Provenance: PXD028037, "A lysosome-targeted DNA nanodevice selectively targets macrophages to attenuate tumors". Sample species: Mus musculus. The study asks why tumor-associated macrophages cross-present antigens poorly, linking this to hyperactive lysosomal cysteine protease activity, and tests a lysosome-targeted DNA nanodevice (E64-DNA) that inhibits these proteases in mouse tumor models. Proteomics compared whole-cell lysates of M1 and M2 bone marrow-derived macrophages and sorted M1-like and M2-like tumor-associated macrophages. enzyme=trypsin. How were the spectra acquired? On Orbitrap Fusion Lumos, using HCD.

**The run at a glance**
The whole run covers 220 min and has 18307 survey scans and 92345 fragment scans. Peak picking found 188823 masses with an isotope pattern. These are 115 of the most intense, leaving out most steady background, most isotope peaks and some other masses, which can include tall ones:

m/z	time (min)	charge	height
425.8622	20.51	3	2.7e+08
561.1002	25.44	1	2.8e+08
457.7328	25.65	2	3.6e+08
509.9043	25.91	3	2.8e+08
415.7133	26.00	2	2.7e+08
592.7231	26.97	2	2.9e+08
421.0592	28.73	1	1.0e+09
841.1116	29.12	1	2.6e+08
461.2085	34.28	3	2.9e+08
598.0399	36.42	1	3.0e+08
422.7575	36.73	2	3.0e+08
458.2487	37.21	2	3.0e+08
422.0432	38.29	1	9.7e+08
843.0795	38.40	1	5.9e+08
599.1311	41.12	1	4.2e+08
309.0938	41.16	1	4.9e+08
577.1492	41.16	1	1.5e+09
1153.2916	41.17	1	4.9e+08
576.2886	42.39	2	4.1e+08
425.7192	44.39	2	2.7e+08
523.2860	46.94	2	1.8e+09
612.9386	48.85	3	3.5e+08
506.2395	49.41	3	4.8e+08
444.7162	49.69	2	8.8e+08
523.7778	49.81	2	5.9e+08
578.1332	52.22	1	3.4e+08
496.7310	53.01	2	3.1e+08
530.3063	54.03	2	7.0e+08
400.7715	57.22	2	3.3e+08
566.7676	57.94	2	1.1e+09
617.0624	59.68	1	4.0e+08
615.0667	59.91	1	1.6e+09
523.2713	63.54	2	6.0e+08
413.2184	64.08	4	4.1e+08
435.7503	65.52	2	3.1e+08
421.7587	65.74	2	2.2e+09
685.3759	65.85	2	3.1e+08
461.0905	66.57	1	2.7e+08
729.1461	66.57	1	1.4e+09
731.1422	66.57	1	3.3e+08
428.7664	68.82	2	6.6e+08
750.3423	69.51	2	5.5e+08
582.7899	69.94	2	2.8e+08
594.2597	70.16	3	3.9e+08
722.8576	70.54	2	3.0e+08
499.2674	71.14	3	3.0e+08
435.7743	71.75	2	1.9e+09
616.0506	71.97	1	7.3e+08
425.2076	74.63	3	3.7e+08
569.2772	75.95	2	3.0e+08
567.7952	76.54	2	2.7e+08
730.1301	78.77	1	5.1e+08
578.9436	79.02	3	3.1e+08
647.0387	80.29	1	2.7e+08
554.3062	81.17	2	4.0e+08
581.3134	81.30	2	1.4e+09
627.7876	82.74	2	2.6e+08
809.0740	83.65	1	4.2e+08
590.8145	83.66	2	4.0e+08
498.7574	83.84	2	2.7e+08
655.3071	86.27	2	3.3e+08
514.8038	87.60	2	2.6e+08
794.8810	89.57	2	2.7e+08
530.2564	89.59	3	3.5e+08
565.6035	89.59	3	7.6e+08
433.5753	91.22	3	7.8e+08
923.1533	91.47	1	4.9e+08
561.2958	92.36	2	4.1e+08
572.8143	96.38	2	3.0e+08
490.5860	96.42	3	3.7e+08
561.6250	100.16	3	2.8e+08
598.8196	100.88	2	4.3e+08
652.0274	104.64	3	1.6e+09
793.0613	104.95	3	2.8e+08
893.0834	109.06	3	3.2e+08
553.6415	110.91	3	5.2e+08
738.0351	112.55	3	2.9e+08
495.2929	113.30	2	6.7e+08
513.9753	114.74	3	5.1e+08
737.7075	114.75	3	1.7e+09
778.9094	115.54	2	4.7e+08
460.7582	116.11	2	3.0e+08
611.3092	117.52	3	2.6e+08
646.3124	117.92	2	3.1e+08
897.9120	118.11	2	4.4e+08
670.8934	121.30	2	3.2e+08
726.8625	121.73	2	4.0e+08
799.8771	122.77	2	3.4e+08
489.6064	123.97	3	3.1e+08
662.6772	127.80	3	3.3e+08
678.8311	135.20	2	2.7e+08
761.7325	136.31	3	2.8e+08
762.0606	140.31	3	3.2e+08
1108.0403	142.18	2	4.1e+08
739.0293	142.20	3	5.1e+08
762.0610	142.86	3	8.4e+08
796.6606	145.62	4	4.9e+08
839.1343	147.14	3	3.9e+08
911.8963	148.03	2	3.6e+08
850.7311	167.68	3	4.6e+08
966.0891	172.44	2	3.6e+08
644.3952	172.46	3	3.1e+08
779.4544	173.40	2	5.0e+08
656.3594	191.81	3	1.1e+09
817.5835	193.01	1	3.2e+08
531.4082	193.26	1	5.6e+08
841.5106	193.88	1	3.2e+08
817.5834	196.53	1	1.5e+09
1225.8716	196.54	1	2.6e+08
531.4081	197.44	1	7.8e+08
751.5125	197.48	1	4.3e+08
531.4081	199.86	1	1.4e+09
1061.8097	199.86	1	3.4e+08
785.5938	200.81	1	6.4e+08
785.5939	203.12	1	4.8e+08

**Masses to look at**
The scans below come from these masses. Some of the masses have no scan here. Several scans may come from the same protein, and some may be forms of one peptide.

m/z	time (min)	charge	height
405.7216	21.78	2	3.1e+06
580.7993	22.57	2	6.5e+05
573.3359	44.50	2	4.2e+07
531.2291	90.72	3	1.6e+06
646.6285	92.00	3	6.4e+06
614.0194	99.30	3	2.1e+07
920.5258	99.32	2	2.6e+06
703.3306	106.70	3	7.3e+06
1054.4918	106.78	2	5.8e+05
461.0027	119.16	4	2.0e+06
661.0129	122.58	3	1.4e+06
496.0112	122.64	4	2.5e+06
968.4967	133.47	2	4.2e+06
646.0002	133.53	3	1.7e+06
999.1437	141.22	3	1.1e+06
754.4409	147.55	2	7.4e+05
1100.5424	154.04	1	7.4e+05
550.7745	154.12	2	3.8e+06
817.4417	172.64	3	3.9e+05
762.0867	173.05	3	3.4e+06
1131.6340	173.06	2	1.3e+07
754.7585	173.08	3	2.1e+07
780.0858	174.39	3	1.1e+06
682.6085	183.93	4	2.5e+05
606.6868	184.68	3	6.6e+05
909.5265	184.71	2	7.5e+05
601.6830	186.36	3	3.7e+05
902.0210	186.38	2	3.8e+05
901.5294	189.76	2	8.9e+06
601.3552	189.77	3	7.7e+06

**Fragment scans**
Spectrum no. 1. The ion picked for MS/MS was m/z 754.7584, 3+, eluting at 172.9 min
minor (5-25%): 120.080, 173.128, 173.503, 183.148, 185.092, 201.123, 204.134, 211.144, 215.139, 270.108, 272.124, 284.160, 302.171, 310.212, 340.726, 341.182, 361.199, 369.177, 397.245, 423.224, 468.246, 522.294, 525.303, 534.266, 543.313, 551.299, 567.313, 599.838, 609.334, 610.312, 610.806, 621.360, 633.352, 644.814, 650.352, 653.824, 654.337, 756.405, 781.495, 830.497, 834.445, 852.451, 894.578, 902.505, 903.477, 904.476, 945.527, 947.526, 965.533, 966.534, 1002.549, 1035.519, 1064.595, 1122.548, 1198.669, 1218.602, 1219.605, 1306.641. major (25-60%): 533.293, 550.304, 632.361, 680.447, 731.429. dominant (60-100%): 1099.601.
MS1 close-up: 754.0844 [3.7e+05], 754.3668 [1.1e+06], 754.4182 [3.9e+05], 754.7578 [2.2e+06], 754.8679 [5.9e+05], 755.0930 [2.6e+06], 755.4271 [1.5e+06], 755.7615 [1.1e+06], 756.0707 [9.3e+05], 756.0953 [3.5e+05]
Peptide candidates:
- SLTIQPDPIVVPGDVVVSLEGK	confident, 99%
From: Ganglioside GM2 activator (Gm2a, Q60648)
Explained peaks: 1099.60 (y11+), 550.30 (y11++), 731.43 (y7+), 632.36 (y6+), 533.29 (y5+), 522.29 (internal PDPIV), 270.11 (internal PGD), 966.53 (b9+ iso1), 369.18 (internal VPGD), 965.53 (b9+), 302.17 (b3+), 1002.55 (y10+), 468.25 (internal PGDVV), 423.22 (internal PDPI), 173.13 (a2+), 397.25 (b4-H2O+), 284.16 (b3-H2O+), 201.12 (b2+), 621.36 (internal PDPIVV), 1064.60 (b10+), 852.45 (b8+), 947.53 (b9-H2O+), 543.31 (b5+), 945.53 (y9+), 310.21 (internal PIV), 204.13 (y2+), 1198.67 (y12+), 567.31 (internal PGDVVV), 272.12 (internal GDV), 525.30 (b5-H2O+), 183.15 (internal PI-CO), 215.14 (internal LT), 211.14 (internal PI), 834.45 (b8-H2O+), 599.84 (y12++), 830.50 (y8+)

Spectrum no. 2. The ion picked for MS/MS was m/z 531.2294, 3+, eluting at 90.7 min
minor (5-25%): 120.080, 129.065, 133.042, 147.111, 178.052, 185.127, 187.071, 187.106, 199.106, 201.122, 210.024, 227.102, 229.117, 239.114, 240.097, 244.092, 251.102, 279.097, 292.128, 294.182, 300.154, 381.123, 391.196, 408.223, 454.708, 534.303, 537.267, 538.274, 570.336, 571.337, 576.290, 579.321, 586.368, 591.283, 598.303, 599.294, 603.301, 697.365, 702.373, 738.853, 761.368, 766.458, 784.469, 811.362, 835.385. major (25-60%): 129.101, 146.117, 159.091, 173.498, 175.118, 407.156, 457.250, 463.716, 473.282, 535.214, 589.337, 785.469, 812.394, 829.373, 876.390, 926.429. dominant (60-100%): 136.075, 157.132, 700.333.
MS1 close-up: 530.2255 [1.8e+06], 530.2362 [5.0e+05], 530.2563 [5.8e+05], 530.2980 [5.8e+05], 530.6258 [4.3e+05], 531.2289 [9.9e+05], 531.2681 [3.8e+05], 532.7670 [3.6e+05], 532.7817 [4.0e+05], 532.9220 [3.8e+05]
Peptide candidates:
- AGYQDMPEYENFK	confident, 99%
From: Protein transport protein Sec23B (Sec23b, Q9D662)
Explained peaks: 136.08 (imm. Y), 700.33 (y5+), 463.72 (y7++), 926.43 (y7+), 129.10 (y1-H2O+), 535.21 (b5+), 407.16 (internal YQD), 829.37 (y6+), 292.13 (b3+), 120.08 (imm. F), 811.36 (y6-H2O+), 408.22 (y3+), 537.27 (y4+), 147.11 (y1+), 129.07 (b2+), 294.18 (y2+), 454.71 (y7-H2O++), 391.20 (y3-NH3+)

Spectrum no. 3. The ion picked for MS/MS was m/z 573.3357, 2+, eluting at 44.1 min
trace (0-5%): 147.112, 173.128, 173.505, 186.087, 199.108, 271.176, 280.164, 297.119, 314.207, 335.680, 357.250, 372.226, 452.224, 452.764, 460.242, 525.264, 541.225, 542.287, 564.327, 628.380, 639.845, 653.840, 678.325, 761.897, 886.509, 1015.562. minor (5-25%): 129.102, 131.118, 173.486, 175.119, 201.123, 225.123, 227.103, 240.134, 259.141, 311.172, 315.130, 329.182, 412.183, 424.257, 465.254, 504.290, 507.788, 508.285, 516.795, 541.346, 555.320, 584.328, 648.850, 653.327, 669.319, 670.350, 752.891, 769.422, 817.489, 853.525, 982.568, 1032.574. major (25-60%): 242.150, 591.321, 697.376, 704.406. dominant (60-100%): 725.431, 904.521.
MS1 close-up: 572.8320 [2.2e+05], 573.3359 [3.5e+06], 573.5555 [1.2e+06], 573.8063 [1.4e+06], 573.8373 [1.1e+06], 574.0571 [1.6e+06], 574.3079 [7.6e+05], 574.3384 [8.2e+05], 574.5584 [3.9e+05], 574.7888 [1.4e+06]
Peptide candidates:
- IQSILSSGGKR	confident, 99%
From: Ganglioside GM2 activator (Gm2a, Q60648)
Explained peaks: 904.52 (y9+), 704.41 (y7+), 591.32 (y6+), 242.15 (b2+), 175.12 (y1+), 817.49 (y8+), 508.29 (y10-NH3++), 311.17 (b3-H2O+), 225.12 (b2-NH3+), 329.18 (b3+), 507.79 (y10-H2O++), 504.29 (y5+), 424.26 (b4-H2O+), 516.80 (y10++), 201.12 (internal SI), 1032.57 (y10+), 452.76 (y9++), 1015.56 (y10-NH3+), 314.21 (internal SIL), 173.13 (internal SI-CO), 564.33 (precursor-H2O++), 886.51 (y9-H2O+)

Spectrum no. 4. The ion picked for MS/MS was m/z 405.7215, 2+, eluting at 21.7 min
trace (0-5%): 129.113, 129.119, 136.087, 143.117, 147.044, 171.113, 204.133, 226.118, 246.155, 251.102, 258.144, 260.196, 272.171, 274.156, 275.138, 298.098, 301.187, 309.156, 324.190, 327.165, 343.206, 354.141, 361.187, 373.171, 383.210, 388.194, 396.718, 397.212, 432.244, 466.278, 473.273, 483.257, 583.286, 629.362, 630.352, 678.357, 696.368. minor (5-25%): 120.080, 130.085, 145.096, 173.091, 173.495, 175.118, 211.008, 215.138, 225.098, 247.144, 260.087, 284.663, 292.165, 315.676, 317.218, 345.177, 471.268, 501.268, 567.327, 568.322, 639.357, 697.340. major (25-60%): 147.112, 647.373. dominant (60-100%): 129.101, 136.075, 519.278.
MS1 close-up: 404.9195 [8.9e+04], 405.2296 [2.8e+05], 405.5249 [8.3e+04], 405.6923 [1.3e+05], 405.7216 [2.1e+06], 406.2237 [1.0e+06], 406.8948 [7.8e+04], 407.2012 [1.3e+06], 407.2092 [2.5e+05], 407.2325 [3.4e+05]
Peptide candidates:
- YKSDGIK	confident, 99%
From: ADP/ATP translocase 2 (Slc25a5, P51881)
Explained peaks: 129.10 (y1-H2O+), 136.08 (imm. Y), 519.28 (y5+), 147.11 (y1+), 647.37 (y6+), 317.22 (y3+), 130.09 (y1-NH3+), 260.09 (internal SDG), 501.27 (y5-H2O+), 292.17 (b2+), 315.68 (y6-NH3++), 432.24 (y4+), 143.12 (internal GI-CO), 373.17 (internal SDGI), 324.19 (y6++), 361.19 (b3-H2O+), 629.36 (y6-H2O+), 275.14 (b2-NH3+), 260.20 (y2+), 274.16 (b2-H2O+), 171.11 (internal GI), 396.72 (precursor-H2O++)

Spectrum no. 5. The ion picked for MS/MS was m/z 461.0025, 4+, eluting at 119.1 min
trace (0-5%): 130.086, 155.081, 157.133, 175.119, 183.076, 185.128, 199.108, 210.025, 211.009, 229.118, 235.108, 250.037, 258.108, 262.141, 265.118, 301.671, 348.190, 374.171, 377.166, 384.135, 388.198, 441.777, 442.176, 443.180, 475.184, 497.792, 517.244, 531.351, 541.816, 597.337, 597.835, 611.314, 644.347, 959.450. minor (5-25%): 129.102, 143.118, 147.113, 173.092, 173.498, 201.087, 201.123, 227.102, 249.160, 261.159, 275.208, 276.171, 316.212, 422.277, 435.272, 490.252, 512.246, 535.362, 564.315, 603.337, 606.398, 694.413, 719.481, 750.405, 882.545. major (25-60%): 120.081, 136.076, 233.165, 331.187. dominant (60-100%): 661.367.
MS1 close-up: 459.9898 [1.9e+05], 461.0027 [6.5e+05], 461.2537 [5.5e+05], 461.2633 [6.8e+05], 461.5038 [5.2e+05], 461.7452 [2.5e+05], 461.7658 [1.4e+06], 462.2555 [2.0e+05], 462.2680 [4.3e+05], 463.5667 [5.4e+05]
Peptide candidates:
- MKQELEAEYLAIFKK	confident, 99%
From: Sorting nexin-6 (Snx6, Q6P8X1) (or a close relative)
Explained peaks: 136.08 (imm. Y), 120.08 (imm. F), 129.10 (y1-H2O+), 606.40 (y5+), 422.28 (y3+), 535.36 (y4+), 719.48 (y6+), 882.55 (y7+), 275.21 (y2+), 147.11 (y1+), 517.24 (b4+), 959.45 (b8+), 388.20 (b3+), 348.19 (internal YLA), 130.09 (y1-NH3+), 541.82 (y9++), 597.84 (y10-H2O++ iso1), 597.34 (y10-H2O++), 441.78 (y7++)

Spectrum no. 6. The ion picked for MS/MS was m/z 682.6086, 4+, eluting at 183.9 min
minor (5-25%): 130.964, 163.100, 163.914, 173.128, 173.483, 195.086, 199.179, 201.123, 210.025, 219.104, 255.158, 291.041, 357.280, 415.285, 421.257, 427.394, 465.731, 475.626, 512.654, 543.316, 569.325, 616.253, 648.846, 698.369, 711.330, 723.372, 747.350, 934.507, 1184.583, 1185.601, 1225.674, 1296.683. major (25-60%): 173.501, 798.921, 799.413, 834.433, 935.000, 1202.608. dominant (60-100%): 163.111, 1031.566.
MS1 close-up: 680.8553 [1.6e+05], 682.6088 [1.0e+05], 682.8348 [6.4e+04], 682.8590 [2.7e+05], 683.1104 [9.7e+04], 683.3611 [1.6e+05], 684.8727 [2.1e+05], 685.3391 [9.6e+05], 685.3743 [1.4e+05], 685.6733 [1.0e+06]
Peptide candidates:
- QDTTSTIISIASNVAGHPLVWDFVR	fairly confident, 90%
From: Aminopeptidase N (Anpep, P97449)
Explained peaks: 1031.57 (y8+), 834.43 (y15++), 798.92 (y14++), 934.51 (y7+), 747.35 (b7+), 698.37 (y12++), 616.25 (b6-H2O+), 1296.68 (y11+), 648.85 (y11++), 421.26 (y3+)

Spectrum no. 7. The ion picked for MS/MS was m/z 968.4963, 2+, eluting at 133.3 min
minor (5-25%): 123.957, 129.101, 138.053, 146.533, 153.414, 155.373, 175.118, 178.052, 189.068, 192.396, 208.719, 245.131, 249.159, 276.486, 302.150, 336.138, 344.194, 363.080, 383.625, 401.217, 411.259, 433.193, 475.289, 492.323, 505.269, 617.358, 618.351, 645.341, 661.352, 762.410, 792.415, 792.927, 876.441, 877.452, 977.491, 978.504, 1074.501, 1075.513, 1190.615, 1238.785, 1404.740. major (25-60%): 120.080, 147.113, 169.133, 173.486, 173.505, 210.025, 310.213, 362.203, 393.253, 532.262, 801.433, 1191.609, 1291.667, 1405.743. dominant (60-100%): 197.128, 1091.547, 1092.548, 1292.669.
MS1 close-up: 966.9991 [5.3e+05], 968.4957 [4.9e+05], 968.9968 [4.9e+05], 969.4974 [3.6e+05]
Peptide candidates:
- MGFPVITVNTNTGEISQK	confident, 99%
From: Aminopeptidase N (Anpep, P97449)
Explained peaks: 1092.55 (y10+ iso1), 1091.55 (y10+), 1291.67 (y12+), 120.08 (imm. F), 362.20 (y3+), 310.21 (internal PVI), 532.26 (b5+), 147.11 (y1+), 411.26 (internal PVIT), 977.49 (y9+), 1404.74 (y13+), 645.34 (b6+), 475.29 (y4+), 336.14 (b3+), 433.19 (b4+), 661.35 (y6+), 189.07 (b2+), 1075.51 (y10-NH3+ iso1), 1074.50 (y10-NH3+), 129.10 (y1-H2O+), 762.41 (y7+), 792.42 (y15-NH3++), 401.22 (internal GFPV), 1190.62 (y11+), 344.19 (y3-H2O+), 876.44 (y8+), 302.15 (internal GFP)

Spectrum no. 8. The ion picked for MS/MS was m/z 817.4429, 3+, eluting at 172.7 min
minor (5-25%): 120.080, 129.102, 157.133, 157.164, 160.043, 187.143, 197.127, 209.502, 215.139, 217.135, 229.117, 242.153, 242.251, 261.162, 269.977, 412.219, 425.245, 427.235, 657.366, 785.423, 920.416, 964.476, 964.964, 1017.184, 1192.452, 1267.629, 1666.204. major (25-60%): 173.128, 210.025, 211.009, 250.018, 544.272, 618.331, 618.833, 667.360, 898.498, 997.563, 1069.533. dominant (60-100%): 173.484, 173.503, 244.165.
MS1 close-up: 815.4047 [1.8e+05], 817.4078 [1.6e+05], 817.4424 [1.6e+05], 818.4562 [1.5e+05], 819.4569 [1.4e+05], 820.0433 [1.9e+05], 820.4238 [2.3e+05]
Peptide candidates:
- GAITSIAALDDPQSIVLQLGQDPK	fairly confident, 90%
From: Endoglin (Eng, Q63961)
Explained peaks: 244.17 (y2+), 544.27 (y5+), 898.50 (y8+), 997.56 (y9+), 412.22 (b5-H2O+), 785.42 (y7+), 657.37 (y6+), 242.15 (b3+), 129.10 (y1-H2O+)

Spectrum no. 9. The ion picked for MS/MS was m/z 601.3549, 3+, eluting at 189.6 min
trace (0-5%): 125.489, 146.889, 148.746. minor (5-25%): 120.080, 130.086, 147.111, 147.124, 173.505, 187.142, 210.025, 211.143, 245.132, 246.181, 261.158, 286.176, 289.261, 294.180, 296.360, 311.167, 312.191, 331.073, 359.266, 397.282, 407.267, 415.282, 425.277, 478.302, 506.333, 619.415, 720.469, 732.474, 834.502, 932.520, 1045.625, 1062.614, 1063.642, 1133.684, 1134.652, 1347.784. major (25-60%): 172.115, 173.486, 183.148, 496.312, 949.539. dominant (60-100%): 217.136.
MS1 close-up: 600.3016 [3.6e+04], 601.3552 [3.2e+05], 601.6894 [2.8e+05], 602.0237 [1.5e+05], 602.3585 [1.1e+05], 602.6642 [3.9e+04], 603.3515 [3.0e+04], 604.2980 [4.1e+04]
Peptide candidates:
- MIPITLALDNTLFLVK	confident, 99%
From: Aminopeptidase N (Anpep, P97449)
Explained peaks: 217.14 (a2+), 183.15 (internal IP-CO), 949.54 (y8+), 496.31 (internal PITLA), 506.33 (y4+), 312.19 (internal PIT), 211.14 (internal IP), 147.11 (y1+), 619.42 (y5+), 245.13 (b2+), 834.50 (y7+), 246.18 (y2+), 294.18 (internal PIT-H2O), 932.52 (y8-NH3+), 720.47 (y6+), 359.27 (y3+), 425.28 (internal IPIT), 1347.78 (y12+), 1062.61 (y9+), 261.16 (internal LF), 120.08 (imm. F), 130.09 (y1-NH3+), 286.18 (internal TLA)

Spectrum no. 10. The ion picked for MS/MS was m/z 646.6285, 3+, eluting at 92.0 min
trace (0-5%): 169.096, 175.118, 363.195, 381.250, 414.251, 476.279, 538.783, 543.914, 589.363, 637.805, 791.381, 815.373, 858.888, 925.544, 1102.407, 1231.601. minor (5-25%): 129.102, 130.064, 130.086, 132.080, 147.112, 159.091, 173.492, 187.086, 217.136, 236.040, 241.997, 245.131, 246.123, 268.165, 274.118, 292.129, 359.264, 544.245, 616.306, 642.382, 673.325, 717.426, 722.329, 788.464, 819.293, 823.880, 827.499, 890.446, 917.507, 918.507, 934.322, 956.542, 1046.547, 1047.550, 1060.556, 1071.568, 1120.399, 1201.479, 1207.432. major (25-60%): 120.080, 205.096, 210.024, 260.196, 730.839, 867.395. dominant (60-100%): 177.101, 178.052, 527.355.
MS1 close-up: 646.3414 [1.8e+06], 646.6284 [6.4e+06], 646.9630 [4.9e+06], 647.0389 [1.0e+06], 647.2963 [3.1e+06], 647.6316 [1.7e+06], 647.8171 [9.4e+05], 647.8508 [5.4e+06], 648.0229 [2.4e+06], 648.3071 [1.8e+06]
Peptide candidates:
- GFSWDNC[Carbamidomethyl]DEGKDPAVIK	confident, 99%
From: Ganglioside GM2 activator (Gm2a, Q60648)
Explained peaks: 177.10 (a2+), 527.36 (y5+), 730.84 (y13++), 120.08 (imm. F), 867.40 (y15++), 205.10 (b2+), 260.20 (y2+), 673.33 (y12++), 823.88 (y14++), 147.11 (y1+), 159.09 (imm. W), 274.12 (b3-H2O+), 129.10 (y1-H2O+), 827.50 (y8+), 268.17 (internal PAV), 642.38 (y6+), 616.31 (y11++), 187.09 (b2-H2O+), 722.33 (y13-NH3++), 292.13 (b3+), 956.54 (y9+), 1071.57 (y10+), 130.09 (y1-NH3+), 359.26 (y3+), 381.25 (internal PAVI), 858.89 (y15-NH3++), 414.25 (y8++), 815.37 (y14-NH3++), 1231.60 (y11+), 169.10 (internal PA)

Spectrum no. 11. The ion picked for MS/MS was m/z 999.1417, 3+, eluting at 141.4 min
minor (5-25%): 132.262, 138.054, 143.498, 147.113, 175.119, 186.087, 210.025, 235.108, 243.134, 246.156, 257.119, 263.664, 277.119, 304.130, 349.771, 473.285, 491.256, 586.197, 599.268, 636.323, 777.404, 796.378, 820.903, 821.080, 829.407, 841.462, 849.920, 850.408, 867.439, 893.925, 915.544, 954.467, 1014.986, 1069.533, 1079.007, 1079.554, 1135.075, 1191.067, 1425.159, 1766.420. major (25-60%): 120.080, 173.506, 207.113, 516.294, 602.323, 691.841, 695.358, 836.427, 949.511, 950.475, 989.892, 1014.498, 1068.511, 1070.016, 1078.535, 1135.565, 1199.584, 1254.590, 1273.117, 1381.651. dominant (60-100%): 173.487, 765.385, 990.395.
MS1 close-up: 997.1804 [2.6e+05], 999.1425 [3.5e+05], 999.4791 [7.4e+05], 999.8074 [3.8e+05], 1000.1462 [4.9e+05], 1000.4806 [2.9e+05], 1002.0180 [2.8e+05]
Peptide candidates:
- FSSEFELQQLEQFKADNSATGFGTGTR	confident, 99%
From: Aminopeptidase N (Anpep, P97449)
Explained peaks: 765.39 (y15++), 1078.54 (y20++), 950.48 (y18++), 120.08 (imm. F), 1070.02 (y20-NH3++), 1273.12 (y23++), 691.84 (y14++), 1068.51 (y11+), 1014.50 (y19++), 1254.59 (y13+), 1199.58 (y22++), 695.36 (y7+), 207.11 (a2+), 850.41 (y9-NH3+), 1135.08 (y21++), 820.90 (y16-NH3++), 235.11 (b2+), 175.12 (y1+), 893.93 (y17++), 954.47 (y10+), 491.26 (y5+), 829.41 (y16++), 1069.53 (y20-H2O++), 1191.07 (y22-NH3++), 277.12 (internal EF), 304.13 (b3-H2O+), 867.44 (y9+), 243.13 (internal EL)

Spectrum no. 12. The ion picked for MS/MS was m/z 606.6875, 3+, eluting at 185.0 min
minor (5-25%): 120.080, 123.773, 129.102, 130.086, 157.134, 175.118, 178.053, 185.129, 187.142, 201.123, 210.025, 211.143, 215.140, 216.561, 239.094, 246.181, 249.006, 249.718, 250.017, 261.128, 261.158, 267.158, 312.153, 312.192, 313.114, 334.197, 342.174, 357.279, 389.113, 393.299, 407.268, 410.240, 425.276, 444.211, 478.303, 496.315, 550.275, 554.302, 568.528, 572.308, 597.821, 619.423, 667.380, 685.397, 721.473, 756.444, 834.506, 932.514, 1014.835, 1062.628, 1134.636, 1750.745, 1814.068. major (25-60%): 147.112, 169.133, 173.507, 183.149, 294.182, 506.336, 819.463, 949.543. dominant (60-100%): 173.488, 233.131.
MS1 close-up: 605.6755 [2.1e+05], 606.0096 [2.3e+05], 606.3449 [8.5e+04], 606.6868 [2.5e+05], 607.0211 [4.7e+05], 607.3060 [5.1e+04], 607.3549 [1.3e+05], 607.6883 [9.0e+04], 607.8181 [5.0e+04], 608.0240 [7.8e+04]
Relative to scan 9, the neutral mass is about 16.00 Da heavier. The peaks in common include scan 9's y1+, y2+, y4+, y5+, y7+, y8+ and y9+. Moved by the same mass: scan 9's b2+ to 261.13.
Peptide candidates:
- M[Oxidation]IPITLALDNTLFLVK	confident, 99%
From: Aminopeptidase N (Anpep, P97449)
Explained peaks: 233.13 (a2+), 949.54 (y8+), 147.11 (y1+), 506.34 (y4+), 294.18 (b3-CH4SO+), 756.44 (b7+), 312.19 (internal PIT), 685.40 (b6+), 619.42 (y5+), 834.51 (y7+), 261.13 (b2+), 1062.63 (y9+), 496.32 (internal PITLA), 932.51 (y8-NH3+), 667.38 (b6-H2O+), 554.30 (b5-H2O+), 407.27 (b4-CH4SO+), 130.09 (y1-NH3+), 572.31 (b5+), 246.18 (y2+), 129.10 (y1-H2O+), 425.28 (internal IPIT), 444.21 (internal LDNT), 120.08 (imm. F)

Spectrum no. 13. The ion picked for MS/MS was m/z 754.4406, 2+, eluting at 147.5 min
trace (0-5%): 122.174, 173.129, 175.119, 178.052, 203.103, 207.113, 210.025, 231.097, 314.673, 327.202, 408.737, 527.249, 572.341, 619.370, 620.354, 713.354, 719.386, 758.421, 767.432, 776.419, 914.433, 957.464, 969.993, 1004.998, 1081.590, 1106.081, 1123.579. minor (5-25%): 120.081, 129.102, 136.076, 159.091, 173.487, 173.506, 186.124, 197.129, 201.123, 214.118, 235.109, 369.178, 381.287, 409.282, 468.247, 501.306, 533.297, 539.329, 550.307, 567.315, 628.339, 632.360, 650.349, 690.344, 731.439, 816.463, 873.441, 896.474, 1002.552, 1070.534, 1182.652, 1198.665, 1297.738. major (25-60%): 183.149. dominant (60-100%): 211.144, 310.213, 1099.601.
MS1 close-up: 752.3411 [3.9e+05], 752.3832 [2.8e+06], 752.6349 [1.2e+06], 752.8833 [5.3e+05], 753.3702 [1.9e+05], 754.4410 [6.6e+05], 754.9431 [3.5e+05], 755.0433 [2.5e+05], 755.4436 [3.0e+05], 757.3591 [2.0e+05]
Against scan 1, this peptide measures about 754.39 Da lighter. Recurring here: that scan's y5+, y6+, y7+, y10+, y11+, y11++ and y12+. Shifted by that mass: that scan's b9+ to 211.14 (b2+ here), b10+ to 310.21 (b3+ here).
Peptide candidates:
- PIVVPGDVVVSLEGK	confident, 99%
From: Ganglioside GM2 activator (Gm2a, Q60648)
Explained peaks: 1099.60 (y11+), 310.21 (b3+), 211.14 (b2+), 183.15 (a2+), 409.28 (b4+), 533.30 (y5+), 381.29 (a4+), 1198.67 (y12+), 1297.74 (y13+), 468.25 (internal PGDVV), 201.12 (internal SL), 632.36 (y6+), 550.31 (y11++), 369.18 (internal VPGD), 567.32 (internal PGDVVV), 731.44 (y7+), 186.12 (y2-H2O+), 129.10 (y1-H2O+), 1002.55 (y10+), 197.13 (internal VP), 173.13 (internal SL-CO), 1081.59 (y11-H2O+)

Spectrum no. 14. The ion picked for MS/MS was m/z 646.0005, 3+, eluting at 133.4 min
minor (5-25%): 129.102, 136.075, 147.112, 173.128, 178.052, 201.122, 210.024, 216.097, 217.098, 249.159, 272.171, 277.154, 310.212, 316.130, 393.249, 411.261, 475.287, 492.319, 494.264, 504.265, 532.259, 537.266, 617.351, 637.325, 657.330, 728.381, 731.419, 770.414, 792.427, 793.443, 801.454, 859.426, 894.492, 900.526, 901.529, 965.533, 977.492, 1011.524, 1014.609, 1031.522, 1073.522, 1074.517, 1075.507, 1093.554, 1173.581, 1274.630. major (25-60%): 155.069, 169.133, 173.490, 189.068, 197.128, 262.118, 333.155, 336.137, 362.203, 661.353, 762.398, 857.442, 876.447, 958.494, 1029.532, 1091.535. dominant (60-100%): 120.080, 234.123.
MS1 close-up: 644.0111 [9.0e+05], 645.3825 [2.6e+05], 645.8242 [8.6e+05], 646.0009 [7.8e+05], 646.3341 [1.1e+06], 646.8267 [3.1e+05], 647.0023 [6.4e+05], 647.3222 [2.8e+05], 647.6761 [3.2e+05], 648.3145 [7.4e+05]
Same neutral mass as scan 7, in a different charge state and at about the same time. Recurring here: that scan's y1+, y3+, y4+, y6+, y7+, y8+, y9+ and y10+.
Peptide candidates:
- MGFPVITVNTNTGEISQK	confident, 99%
From: Aminopeptidase N (Anpep, P97449)
Explained peaks: 120.08 (imm. F), 661.35 (y6+), 762.40 (y7+), 362.20 (y3+), 1091.54 (y10+), 876.45 (y8+), 336.14 (b3+), 189.07 (b2+), 310.21 (internal PVI), 475.29 (y4+), 1074.52 (y10-NH3+), 977.49 (y9+), 147.11 (y1+), 859.43 (y8-NH3+), 129.10 (y1-H2O+), 532.26 (b5+), 411.26 (internal PVIT), 1073.52 (y10-H2O+), 728.38 (b7-H2O+), 792.43 (y15-NH3++), 537.27 (y10-H2O++), 637.33 (y12-H2O++), 504.27 (a5+), 1173.58 (y11-NH3+), 1274.63 (y12-NH3+)

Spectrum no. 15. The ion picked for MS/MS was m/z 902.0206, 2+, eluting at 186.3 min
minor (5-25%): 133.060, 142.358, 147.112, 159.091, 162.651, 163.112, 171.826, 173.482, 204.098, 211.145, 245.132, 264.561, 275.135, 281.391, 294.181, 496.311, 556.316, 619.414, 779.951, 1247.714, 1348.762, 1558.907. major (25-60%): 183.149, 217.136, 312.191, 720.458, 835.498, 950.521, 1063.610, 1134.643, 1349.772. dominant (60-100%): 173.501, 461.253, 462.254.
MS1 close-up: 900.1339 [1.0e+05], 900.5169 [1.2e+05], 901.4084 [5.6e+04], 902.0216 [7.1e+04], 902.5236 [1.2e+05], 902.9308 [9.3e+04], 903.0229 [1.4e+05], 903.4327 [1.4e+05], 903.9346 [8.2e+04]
Against scan 9, the neutral mass is about 0.98 Da heavier. The peaks in common include scan 9's b2+, y1+, y5+ and y6+. Shifted by that mass: scan 9's y7+ to 835.50, y8+ to 950.52, y9+ to 1063.61, y12+ to 1348.76.
Peptide candidates:
- MIPITLALDN[Deamidated]TLFLVK	confident, 98%
From: Aminopeptidase N (Anpep, P97449)
Explained peaks: 1134.64 (y10+), 950.52 (y8+), 312.19 (internal PIT), 1063.61 (y9+), 835.50 (y7+), 217.14 (a2+), 720.46 (y6+), 1349.77 (y12+ iso1), 496.31 (internal PITLA), 1348.76 (y12+), 1247.71 (y11+), 556.32 (b5+), 1558.91 (y14+), 245.13 (b2+), 619.41 (y5+), 779.95 (y14++), 294.18 (internal PIT-H2O), 147.11 (y1+)

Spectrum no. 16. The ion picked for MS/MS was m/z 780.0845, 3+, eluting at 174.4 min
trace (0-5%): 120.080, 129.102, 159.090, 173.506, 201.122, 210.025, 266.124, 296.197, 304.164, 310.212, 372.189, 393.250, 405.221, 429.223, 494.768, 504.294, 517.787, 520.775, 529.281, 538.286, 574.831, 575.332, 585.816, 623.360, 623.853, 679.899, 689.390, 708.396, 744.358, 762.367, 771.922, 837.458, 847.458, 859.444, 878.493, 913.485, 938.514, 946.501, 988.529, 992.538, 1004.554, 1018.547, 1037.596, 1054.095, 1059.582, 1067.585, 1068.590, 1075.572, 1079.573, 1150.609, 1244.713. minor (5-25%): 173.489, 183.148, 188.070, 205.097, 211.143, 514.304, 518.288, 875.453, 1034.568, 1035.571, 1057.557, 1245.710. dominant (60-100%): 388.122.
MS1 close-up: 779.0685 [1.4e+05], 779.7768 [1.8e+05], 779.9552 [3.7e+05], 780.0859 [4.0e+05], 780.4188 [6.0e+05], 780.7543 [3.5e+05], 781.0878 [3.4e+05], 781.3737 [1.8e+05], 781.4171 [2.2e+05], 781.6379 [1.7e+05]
Peptide candidates:
- KQDTTSTIISIASNVAGHPLVW	confident, 99%
From: Aminopeptidase N (Anpep, P97449)
Explained peaks: 875.45 (b8+), 205.10 (y1+), 1057.56 (b10-H2O+), 514.30 (y4+), 762.37 (b7+), 538.29 (b10++), 529.28 (b10-H2O++), 1150.61 (y11+), 988.53 (b9+), 310.21 (internal PLV), 1079.57 (y10+), 1075.57 (b10+), 304.16 (y2+), 878.49 (y8+), 744.36 (b7-H2O+), 429.22 (b8-H2O++), 120.08 (b2-H2O++), 585.82 (b11-H2O++), 847.46 (a8+), 159.09 (imm. W), 708.40 (y6+), 992.54 (y9+), 372.19 (b3+), 1067.59 (b21++), 771.92 (b15-NH3++), 494.77 (b9++)

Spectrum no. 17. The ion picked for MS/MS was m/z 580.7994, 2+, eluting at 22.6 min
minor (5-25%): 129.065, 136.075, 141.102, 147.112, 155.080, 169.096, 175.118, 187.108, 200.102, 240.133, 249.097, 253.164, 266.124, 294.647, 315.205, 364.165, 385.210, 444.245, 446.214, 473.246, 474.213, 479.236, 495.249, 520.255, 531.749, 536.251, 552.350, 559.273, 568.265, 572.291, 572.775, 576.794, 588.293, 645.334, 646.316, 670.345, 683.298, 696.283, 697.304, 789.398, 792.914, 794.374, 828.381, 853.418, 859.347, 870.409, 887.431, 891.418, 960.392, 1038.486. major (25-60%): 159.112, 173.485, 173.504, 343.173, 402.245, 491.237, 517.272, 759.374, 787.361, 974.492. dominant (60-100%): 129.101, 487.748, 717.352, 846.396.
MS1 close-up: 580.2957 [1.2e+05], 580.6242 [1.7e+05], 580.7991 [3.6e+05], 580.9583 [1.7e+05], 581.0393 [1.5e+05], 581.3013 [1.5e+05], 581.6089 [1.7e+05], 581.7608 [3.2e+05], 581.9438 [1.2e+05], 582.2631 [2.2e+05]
Peptide candidates:
- SVKEAEDNIR	confident, 99%
From: Prefoldin subunit 1 (Pfdn1, Q9CWM4)
Explained peaks: 846.40 (y7+), 487.75 (y8++), 717.35 (y6+), 402.25 (y3+), 974.49 (y8+), 159.11 (a2+), 517.27 (y4+), 175.12 (y1+), 646.32 (y5+), 479.24 (y8-NH3++), 444.25 (b4+), 572.29 (precursor-NH3++), 828.38 (y7-H2O+), 169.10 (b2-H2O+), 187.11 (b2+), 315.21 (b3+)

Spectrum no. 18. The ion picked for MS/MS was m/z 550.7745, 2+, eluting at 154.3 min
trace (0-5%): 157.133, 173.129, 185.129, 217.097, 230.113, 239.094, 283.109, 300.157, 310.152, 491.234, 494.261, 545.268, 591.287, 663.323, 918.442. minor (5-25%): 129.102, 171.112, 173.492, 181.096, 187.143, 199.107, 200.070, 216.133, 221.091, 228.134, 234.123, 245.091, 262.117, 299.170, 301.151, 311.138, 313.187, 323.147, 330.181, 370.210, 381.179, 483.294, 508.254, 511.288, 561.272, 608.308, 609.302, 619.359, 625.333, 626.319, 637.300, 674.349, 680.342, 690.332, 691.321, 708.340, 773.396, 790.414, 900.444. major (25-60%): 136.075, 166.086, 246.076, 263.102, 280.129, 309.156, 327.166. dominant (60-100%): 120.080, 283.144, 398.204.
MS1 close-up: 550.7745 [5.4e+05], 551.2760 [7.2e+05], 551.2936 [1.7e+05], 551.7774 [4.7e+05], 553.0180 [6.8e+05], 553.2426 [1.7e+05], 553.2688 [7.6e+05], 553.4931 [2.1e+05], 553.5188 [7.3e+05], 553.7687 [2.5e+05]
Peptide candidates:
- YFPTQALNF	confident, 98%
From: ADP/ATP translocase 2 (Slc25a5, P51881) (or a close relative)
Explained peaks: 120.08 (imm. F), 283.14 (a2+), 398.20 (internal PTQA), 166.09 (y1+), 136.08 (imm. Y), 327.17 (internal PTQ), 263.10 (y2-NH3+), 280.13 (y2+), 309.16 (internal PTQ-H2O), 708.34 (b6+), 511.29 (internal PTQAL), 311.14 (b2+), 625.33 (internal PTQALN), 228.13 (internal LN), 199.11 (internal PT), 637.30 (b5+), 790.41 (y7+), 313.19 (internal QAL), 171.11 (internal PT-CO), 299.17 (internal ALN), 181.10 (internal PT-H2O), 680.34 (a6+), 609.30 (a5+), 691.32 (b6-NH3+), 773.40 (y7-NH3+), 301.15 (internal TQA), 690.33 (b6-H2O+), 262.12 (y2-H2O+), 157.13 (internal AL-CO), 230.11 (internal TQ), 185.13 (internal AL), 918.44 (b8-NH3+), 491.23 (b4-H2O+)

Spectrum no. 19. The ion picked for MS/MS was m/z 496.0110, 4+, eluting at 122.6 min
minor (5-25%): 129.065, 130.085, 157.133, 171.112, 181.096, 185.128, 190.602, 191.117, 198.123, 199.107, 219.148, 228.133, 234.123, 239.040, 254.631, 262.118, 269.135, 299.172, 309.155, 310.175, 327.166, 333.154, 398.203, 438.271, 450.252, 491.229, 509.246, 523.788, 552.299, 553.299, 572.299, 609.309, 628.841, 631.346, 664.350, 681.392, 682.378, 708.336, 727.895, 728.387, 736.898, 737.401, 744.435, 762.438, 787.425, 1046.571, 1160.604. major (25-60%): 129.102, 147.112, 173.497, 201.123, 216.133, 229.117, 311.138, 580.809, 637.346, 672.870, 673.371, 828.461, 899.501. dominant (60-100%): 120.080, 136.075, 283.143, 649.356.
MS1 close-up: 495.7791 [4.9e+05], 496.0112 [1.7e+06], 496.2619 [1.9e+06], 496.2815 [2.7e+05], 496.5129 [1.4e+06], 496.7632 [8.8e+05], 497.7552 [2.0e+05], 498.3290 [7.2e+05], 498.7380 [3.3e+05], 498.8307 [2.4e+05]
Compared with scan 18, this peptide measures about 880.48 Da heavier. The peaks in common include scan 18's b2+ and b6+. Shifted by that mass: that scan's y1+ to 1046.57 (y8+ here), y2+ to 1160.60 (y9+ here).
Peptide candidates:
- YFPTQALNFAFKDKYK	confident, 99%
From: ADP/ATP translocase 2 (Slc25a5, P51881) (or a close relative)
Explained peaks: 283.14 (a2+), 136.08 (imm. Y), 120.08 (imm. F), 580.81 (y9++), 129.10 (y1-H2O+), 899.50 (y7+), 673.37 (y11++ iso1), 672.87 (y11++), 311.14 (b2+), 828.46 (y6+), 637.35 (y10++), 147.11 (y1+), 199.11 (internal PT), 234.12 (internal NF-CO), 572.30 (y9-NH3++), 553.30 (y4+), 327.17 (internal PTQ), 310.18 (y2+), 181.10 (internal PT-H2O), 309.16 (internal PTQ-H2O), 171.11 (internal PT-CO), 728.39 (y12-NH3++), 228.13 (internal LN), 523.79 (y8++), 681.39 (y5+), 262.12 (internal NF), 157.13 (internal AL-CO), 491.23 (b4-H2O+), 1046.57 (y8+), 438.27 (y3+), 398.20 (internal PTQA), 737.40 (y12++ iso1), 450.25 (y7++), 708.34 (b6+), 664.35 (y11-NH3++), 1160.60 (y9+), 787.43 (y13++), 333.15 (internal NFA), 130.09 (y1-NH3+), 628.84 (y10-NH3++), 299.17 (internal ALN), 185.13 (internal AL), 736.90 (y12++), 509.25 (b4+), 727.90 (y12-H2O++)

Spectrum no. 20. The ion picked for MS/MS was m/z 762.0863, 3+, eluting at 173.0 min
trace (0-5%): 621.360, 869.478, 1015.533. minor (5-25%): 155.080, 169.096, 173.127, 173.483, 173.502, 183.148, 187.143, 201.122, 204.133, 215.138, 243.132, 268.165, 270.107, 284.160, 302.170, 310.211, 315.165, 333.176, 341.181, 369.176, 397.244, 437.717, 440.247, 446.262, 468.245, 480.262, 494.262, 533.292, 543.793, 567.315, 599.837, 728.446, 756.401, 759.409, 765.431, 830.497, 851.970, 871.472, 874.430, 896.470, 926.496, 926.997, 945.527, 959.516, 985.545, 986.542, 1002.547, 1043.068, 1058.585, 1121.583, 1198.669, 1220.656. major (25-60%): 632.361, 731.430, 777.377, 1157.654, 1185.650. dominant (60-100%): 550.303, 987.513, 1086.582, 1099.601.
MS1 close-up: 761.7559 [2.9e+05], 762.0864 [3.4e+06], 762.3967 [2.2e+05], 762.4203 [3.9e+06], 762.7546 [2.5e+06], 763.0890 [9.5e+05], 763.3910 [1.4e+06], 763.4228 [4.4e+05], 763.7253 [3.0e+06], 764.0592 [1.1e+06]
Against scan 1, the neutral mass is about 21.98 Da heavier. Shared peaks include that scan's y7+, y8+, y9+, y10+, y11+, y11++, y12+ and y12++. Shifted by that mass: that scan's b8+ to 874.43, b9+ to 987.51, b10+ to 1086.58.
Peptide candidates:
- SLTIQPDPIVVPGDVVVSLEGK + a sodium ion in place of a proton (+21.982 Da) (site open)	fairly confident, 90%
From: Ganglioside GM2 activator (Gm2a, Q60648)
Explained peaks: 1099.60 (y11+), 1086.58 (b10+), 550.30 (y11++), 987.51 (b9+), 1185.65 (b11+), 731.43 (y7+), 1157.65 (a11+), 632.36 (y6+), 777.38 (b7+), 270.11 (internal PGD), 369.18 (internal VPGD), 533.29 (y5+), 874.43 (b8+), 1002.55 (y10+), 871.47 (y17++), 1058.59 (a10+), 173.13 (a2+), 468.25 (internal PGDVV), 284.16 (b3-H2O+), 204.13 (y2+), 201.12 (b2+), 215.14 (internal LT), 302.17 (b3+), 830.50 (y8+), 959.52 (a9+), 567.32 (internal PGDVVV), 945.53 (y9+), 397.24 (b4-H2O+), 599.84 (y12++), 1198.67 (y12+), 187.14 (internal LT-CO), 926.50 (y18-H2O++), 310.21 (internal PIV), 155.08 (internal PG), 333.18 (y3+), 243.13 (internal LE), 446.26 (y4+), 315.17 (y3-H2O+)

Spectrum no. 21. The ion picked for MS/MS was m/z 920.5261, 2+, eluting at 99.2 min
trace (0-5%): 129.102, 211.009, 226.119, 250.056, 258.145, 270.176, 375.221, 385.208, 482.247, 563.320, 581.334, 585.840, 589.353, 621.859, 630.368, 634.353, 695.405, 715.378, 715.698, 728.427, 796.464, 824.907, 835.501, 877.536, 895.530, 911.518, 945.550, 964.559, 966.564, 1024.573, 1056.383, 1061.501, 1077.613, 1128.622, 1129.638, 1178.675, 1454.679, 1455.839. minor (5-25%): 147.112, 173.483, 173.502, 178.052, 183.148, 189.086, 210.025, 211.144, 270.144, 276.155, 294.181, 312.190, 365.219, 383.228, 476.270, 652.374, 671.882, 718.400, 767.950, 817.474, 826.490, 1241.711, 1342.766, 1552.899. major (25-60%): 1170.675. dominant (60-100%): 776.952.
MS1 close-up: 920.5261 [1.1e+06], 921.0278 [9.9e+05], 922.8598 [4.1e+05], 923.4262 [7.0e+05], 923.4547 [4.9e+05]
Peptide candidates:
- TSVPLTAPQKVELTVEK	confident, 99%
From: Ganglioside GM2 activator (Gm2a, Q60648)
Explained peaks: 776.95 (y14++), 1170.68 (y10+), 270.14 (b3-H2O+), 1552.90 (y14+), 1241.71 (y11+), 312.19 (internal PLT), 1342.77 (y12+), 767.95 (y14-H2O++), 276.16 (y2+), 294.18 (internal PLT-H2O), 826.49 (y15++), 211.14 (internal PL), 671.88 (y12++), 817.47 (y7+), 183.15 (internal PL-CO), 189.09 (b2+), 476.27 (y4+), 652.37 (b7-H2O+), 147.11 (y1+), 718.40 (y6+), 383.23 (internal PLTA), 585.84 (y10++), 258.15 (y2-H2O+), 375.22 (y3+), 129.10 (y1-H2O+), 589.35 (y5+), 695.41 (internal PQKVEL), 945.55 (y8+), 1455.84 (y13+), 911.52 (precursor-H2O++), 385.21 (b4+), 226.12 (internal PQ), 581.33 (b6-H2O+), 728.43 (y13++)

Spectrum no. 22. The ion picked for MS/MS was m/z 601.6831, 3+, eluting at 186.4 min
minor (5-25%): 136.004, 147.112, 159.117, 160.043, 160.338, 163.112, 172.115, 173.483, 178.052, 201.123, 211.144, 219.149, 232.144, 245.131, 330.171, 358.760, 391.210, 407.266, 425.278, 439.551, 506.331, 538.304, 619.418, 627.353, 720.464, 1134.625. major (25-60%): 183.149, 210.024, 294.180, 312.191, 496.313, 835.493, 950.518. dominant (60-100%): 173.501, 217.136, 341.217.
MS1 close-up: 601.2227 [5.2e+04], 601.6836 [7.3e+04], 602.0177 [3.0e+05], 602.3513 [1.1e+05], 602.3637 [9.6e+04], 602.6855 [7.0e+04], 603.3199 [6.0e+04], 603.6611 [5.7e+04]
Same neutral mass as scan 15, at another charge and at about the same time. The peaks in common include scan 15's b2+, y1+, y5+, y6+, y7+ and y8+.
Peptide candidates:
- MIPITLALDN[Deamidated]TLFLVK	confident, 99%
From: Aminopeptidase N (Anpep, P97449)
Explained peaks: 217.14 (a2+), 950.52 (y8+), 835.49 (y7+), 294.18 (internal PIT-H2O), 496.31 (internal PITLA), 312.19 (internal PIT), 245.13 (b2+), 720.46 (y6+), 619.42 (y5+), 538.30 (b5-H2O+), 425.28 (internal IPIT), 506.33 (y4+), 147.11 (y1+)

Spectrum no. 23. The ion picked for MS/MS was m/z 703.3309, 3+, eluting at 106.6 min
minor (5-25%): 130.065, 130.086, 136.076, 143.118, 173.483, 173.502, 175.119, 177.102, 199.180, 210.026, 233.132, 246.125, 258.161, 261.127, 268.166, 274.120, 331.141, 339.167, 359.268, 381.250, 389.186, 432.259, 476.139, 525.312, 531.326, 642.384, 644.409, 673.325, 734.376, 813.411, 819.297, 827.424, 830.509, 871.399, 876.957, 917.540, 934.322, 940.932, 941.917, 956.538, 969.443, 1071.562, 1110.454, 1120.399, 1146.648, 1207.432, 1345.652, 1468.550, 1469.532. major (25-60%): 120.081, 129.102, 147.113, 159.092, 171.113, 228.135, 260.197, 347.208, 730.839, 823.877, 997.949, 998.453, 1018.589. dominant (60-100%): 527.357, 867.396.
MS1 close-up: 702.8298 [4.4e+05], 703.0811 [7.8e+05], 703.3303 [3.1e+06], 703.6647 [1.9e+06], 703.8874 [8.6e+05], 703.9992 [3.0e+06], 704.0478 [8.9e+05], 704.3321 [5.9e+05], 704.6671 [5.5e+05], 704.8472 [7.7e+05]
Compared with scan 10, the neutral mass is about 170.11 Da heavier. Recurring here: scan 10's y5+, y6+, y9+, y10+, y12++, y13++, y14++ and y15++.
Peptide candidates:
- LGGFSWDNC[Carbamidomethyl]DEGKDPAVIK	confident, 99%
From: Ganglioside GM2 activator (Gm2a, Q60648)
Explained peaks: 527.36 (y5+), 867.40 (y15++), 998.45 (y18++ iso1), 159.09 (imm. W), 120.08 (imm. F), 730.84 (y13++), 228.14 (b3+), 260.20 (y2+), 997.95 (y18++), 823.88 (y14++), 171.11 (b2+), 147.11 (y1+), 129.10 (y1-H2O+), 673.33 (y12++), 969.44 (y17++), 274.12 (internal SW), 143.12 (a2+), 1071.56 (y10+), 130.09 (y1-NH3+), 642.38 (y6+), 268.17 (internal PAV), 956.54 (y9+), 940.93 (y16++), 246.13 (internal SW-CO), 359.27 (y3+), 381.25 (internal PAVI), 1345.65 (y12+)

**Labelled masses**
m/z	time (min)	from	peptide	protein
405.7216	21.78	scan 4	YKSDGIK	Slc25a5
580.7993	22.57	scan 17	SVKEAEDNIR	Pfdn1
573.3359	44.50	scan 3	IQSILSSGGKR	Gm2a
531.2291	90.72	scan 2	AGYQDMPEYENFK	Sec23b
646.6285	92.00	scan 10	GFSWDNC[Carbamidomethyl]DEGKDPAVIK	Gm2a
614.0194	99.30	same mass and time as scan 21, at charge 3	TSVPLTAPQKVELTVEK	Gm2a
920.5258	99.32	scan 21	TSVPLTAPQKVELTVEK	Gm2a
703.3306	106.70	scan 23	LGGFSWDNC[Carbamidomethyl]DEGKDPAVIK	Gm2a
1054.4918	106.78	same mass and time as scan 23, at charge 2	LGGFSWDNC[Carbamidomethyl]DEGKDPAVIK	Gm2a
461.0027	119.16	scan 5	MKQELEAEYLAIFKK	Snx6 (or a close relative)
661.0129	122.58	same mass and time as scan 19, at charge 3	YFPTQALNFAFKDKYK	Slc25a5 (or a close relative)
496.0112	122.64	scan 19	YFPTQALNFAFKDKYK	Slc25a5 (or a close relative)
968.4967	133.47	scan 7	MGFPVITVNTNTGEISQK	Anpep
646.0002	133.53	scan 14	MGFPVITVNTNTGEISQK	Anpep
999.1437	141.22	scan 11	FSSEFELQQLEQFKADNSATGFGTGTR	Anpep
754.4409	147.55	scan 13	PIVVPGDVVVSLEGK	Gm2a
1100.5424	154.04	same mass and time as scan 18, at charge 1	YFPTQALNF	Slc25a5 (or a close relative)
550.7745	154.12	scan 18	YFPTQALNF	Slc25a5 (or a close relative)
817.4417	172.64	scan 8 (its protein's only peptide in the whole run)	GAITSIAALDDPQSIVLQLGQDPK	Eng (rests on one peptide)
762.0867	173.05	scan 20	SLTIQPDPIVVPGDVVVSLEGK + a sodium ion in place of a proton (+21.982 Da) (site open)	Gm2a
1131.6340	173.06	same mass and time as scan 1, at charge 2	SLTIQPDPIVVPGDVVVSLEGK	Gm2a
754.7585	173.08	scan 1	SLTIQPDPIVVPGDVVVSLEGK	Gm2a
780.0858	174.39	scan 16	KQDTTSTIISIASNVAGHPLVW	Anpep
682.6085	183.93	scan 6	QDTTSTIISIASNVAGHPLVWDFVR	Anpep
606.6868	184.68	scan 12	M[Oxidation]IPITLALDNTLFLVK	Anpep
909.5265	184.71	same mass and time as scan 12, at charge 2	M[Oxidation]IPITLALDNTLFLVK	Anpep
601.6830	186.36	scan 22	MIPITLALDN[Deamidated]TLFLVK	Anpep
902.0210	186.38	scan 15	MIPITLALDN[Deamidated]TLFLVK	Anpep
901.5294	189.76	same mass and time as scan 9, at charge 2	MIPITLALDNTLFLVK	Anpep
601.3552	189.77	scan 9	MIPITLALDNTLFLVK	Anpep

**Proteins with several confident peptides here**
- Scans 1, 3, 10, 13, 20, 21 and 23: 6 peptides of Ganglioside GM2 activator (Gm2a, Q60648). These scans cover residues 31-88 and 170-180 of its 193 residues.
- Scans 4, 18 and 19: 3 peptides of ADP/ATP translocase 2 (Slc25a5, P51881). These scans cover residues 81-96 and 165-171 of its 298 residues. 2 of the peptides could also come from a close relative.
- Scans 6, 7, 9, 11, 12, 14, 15, 16 and 22: 5 peptides of Aminopeptidase N (Anpep, P97449). These scans cover residues 547-564, 672-687, 855-880 and 908-934 of its 966 residues.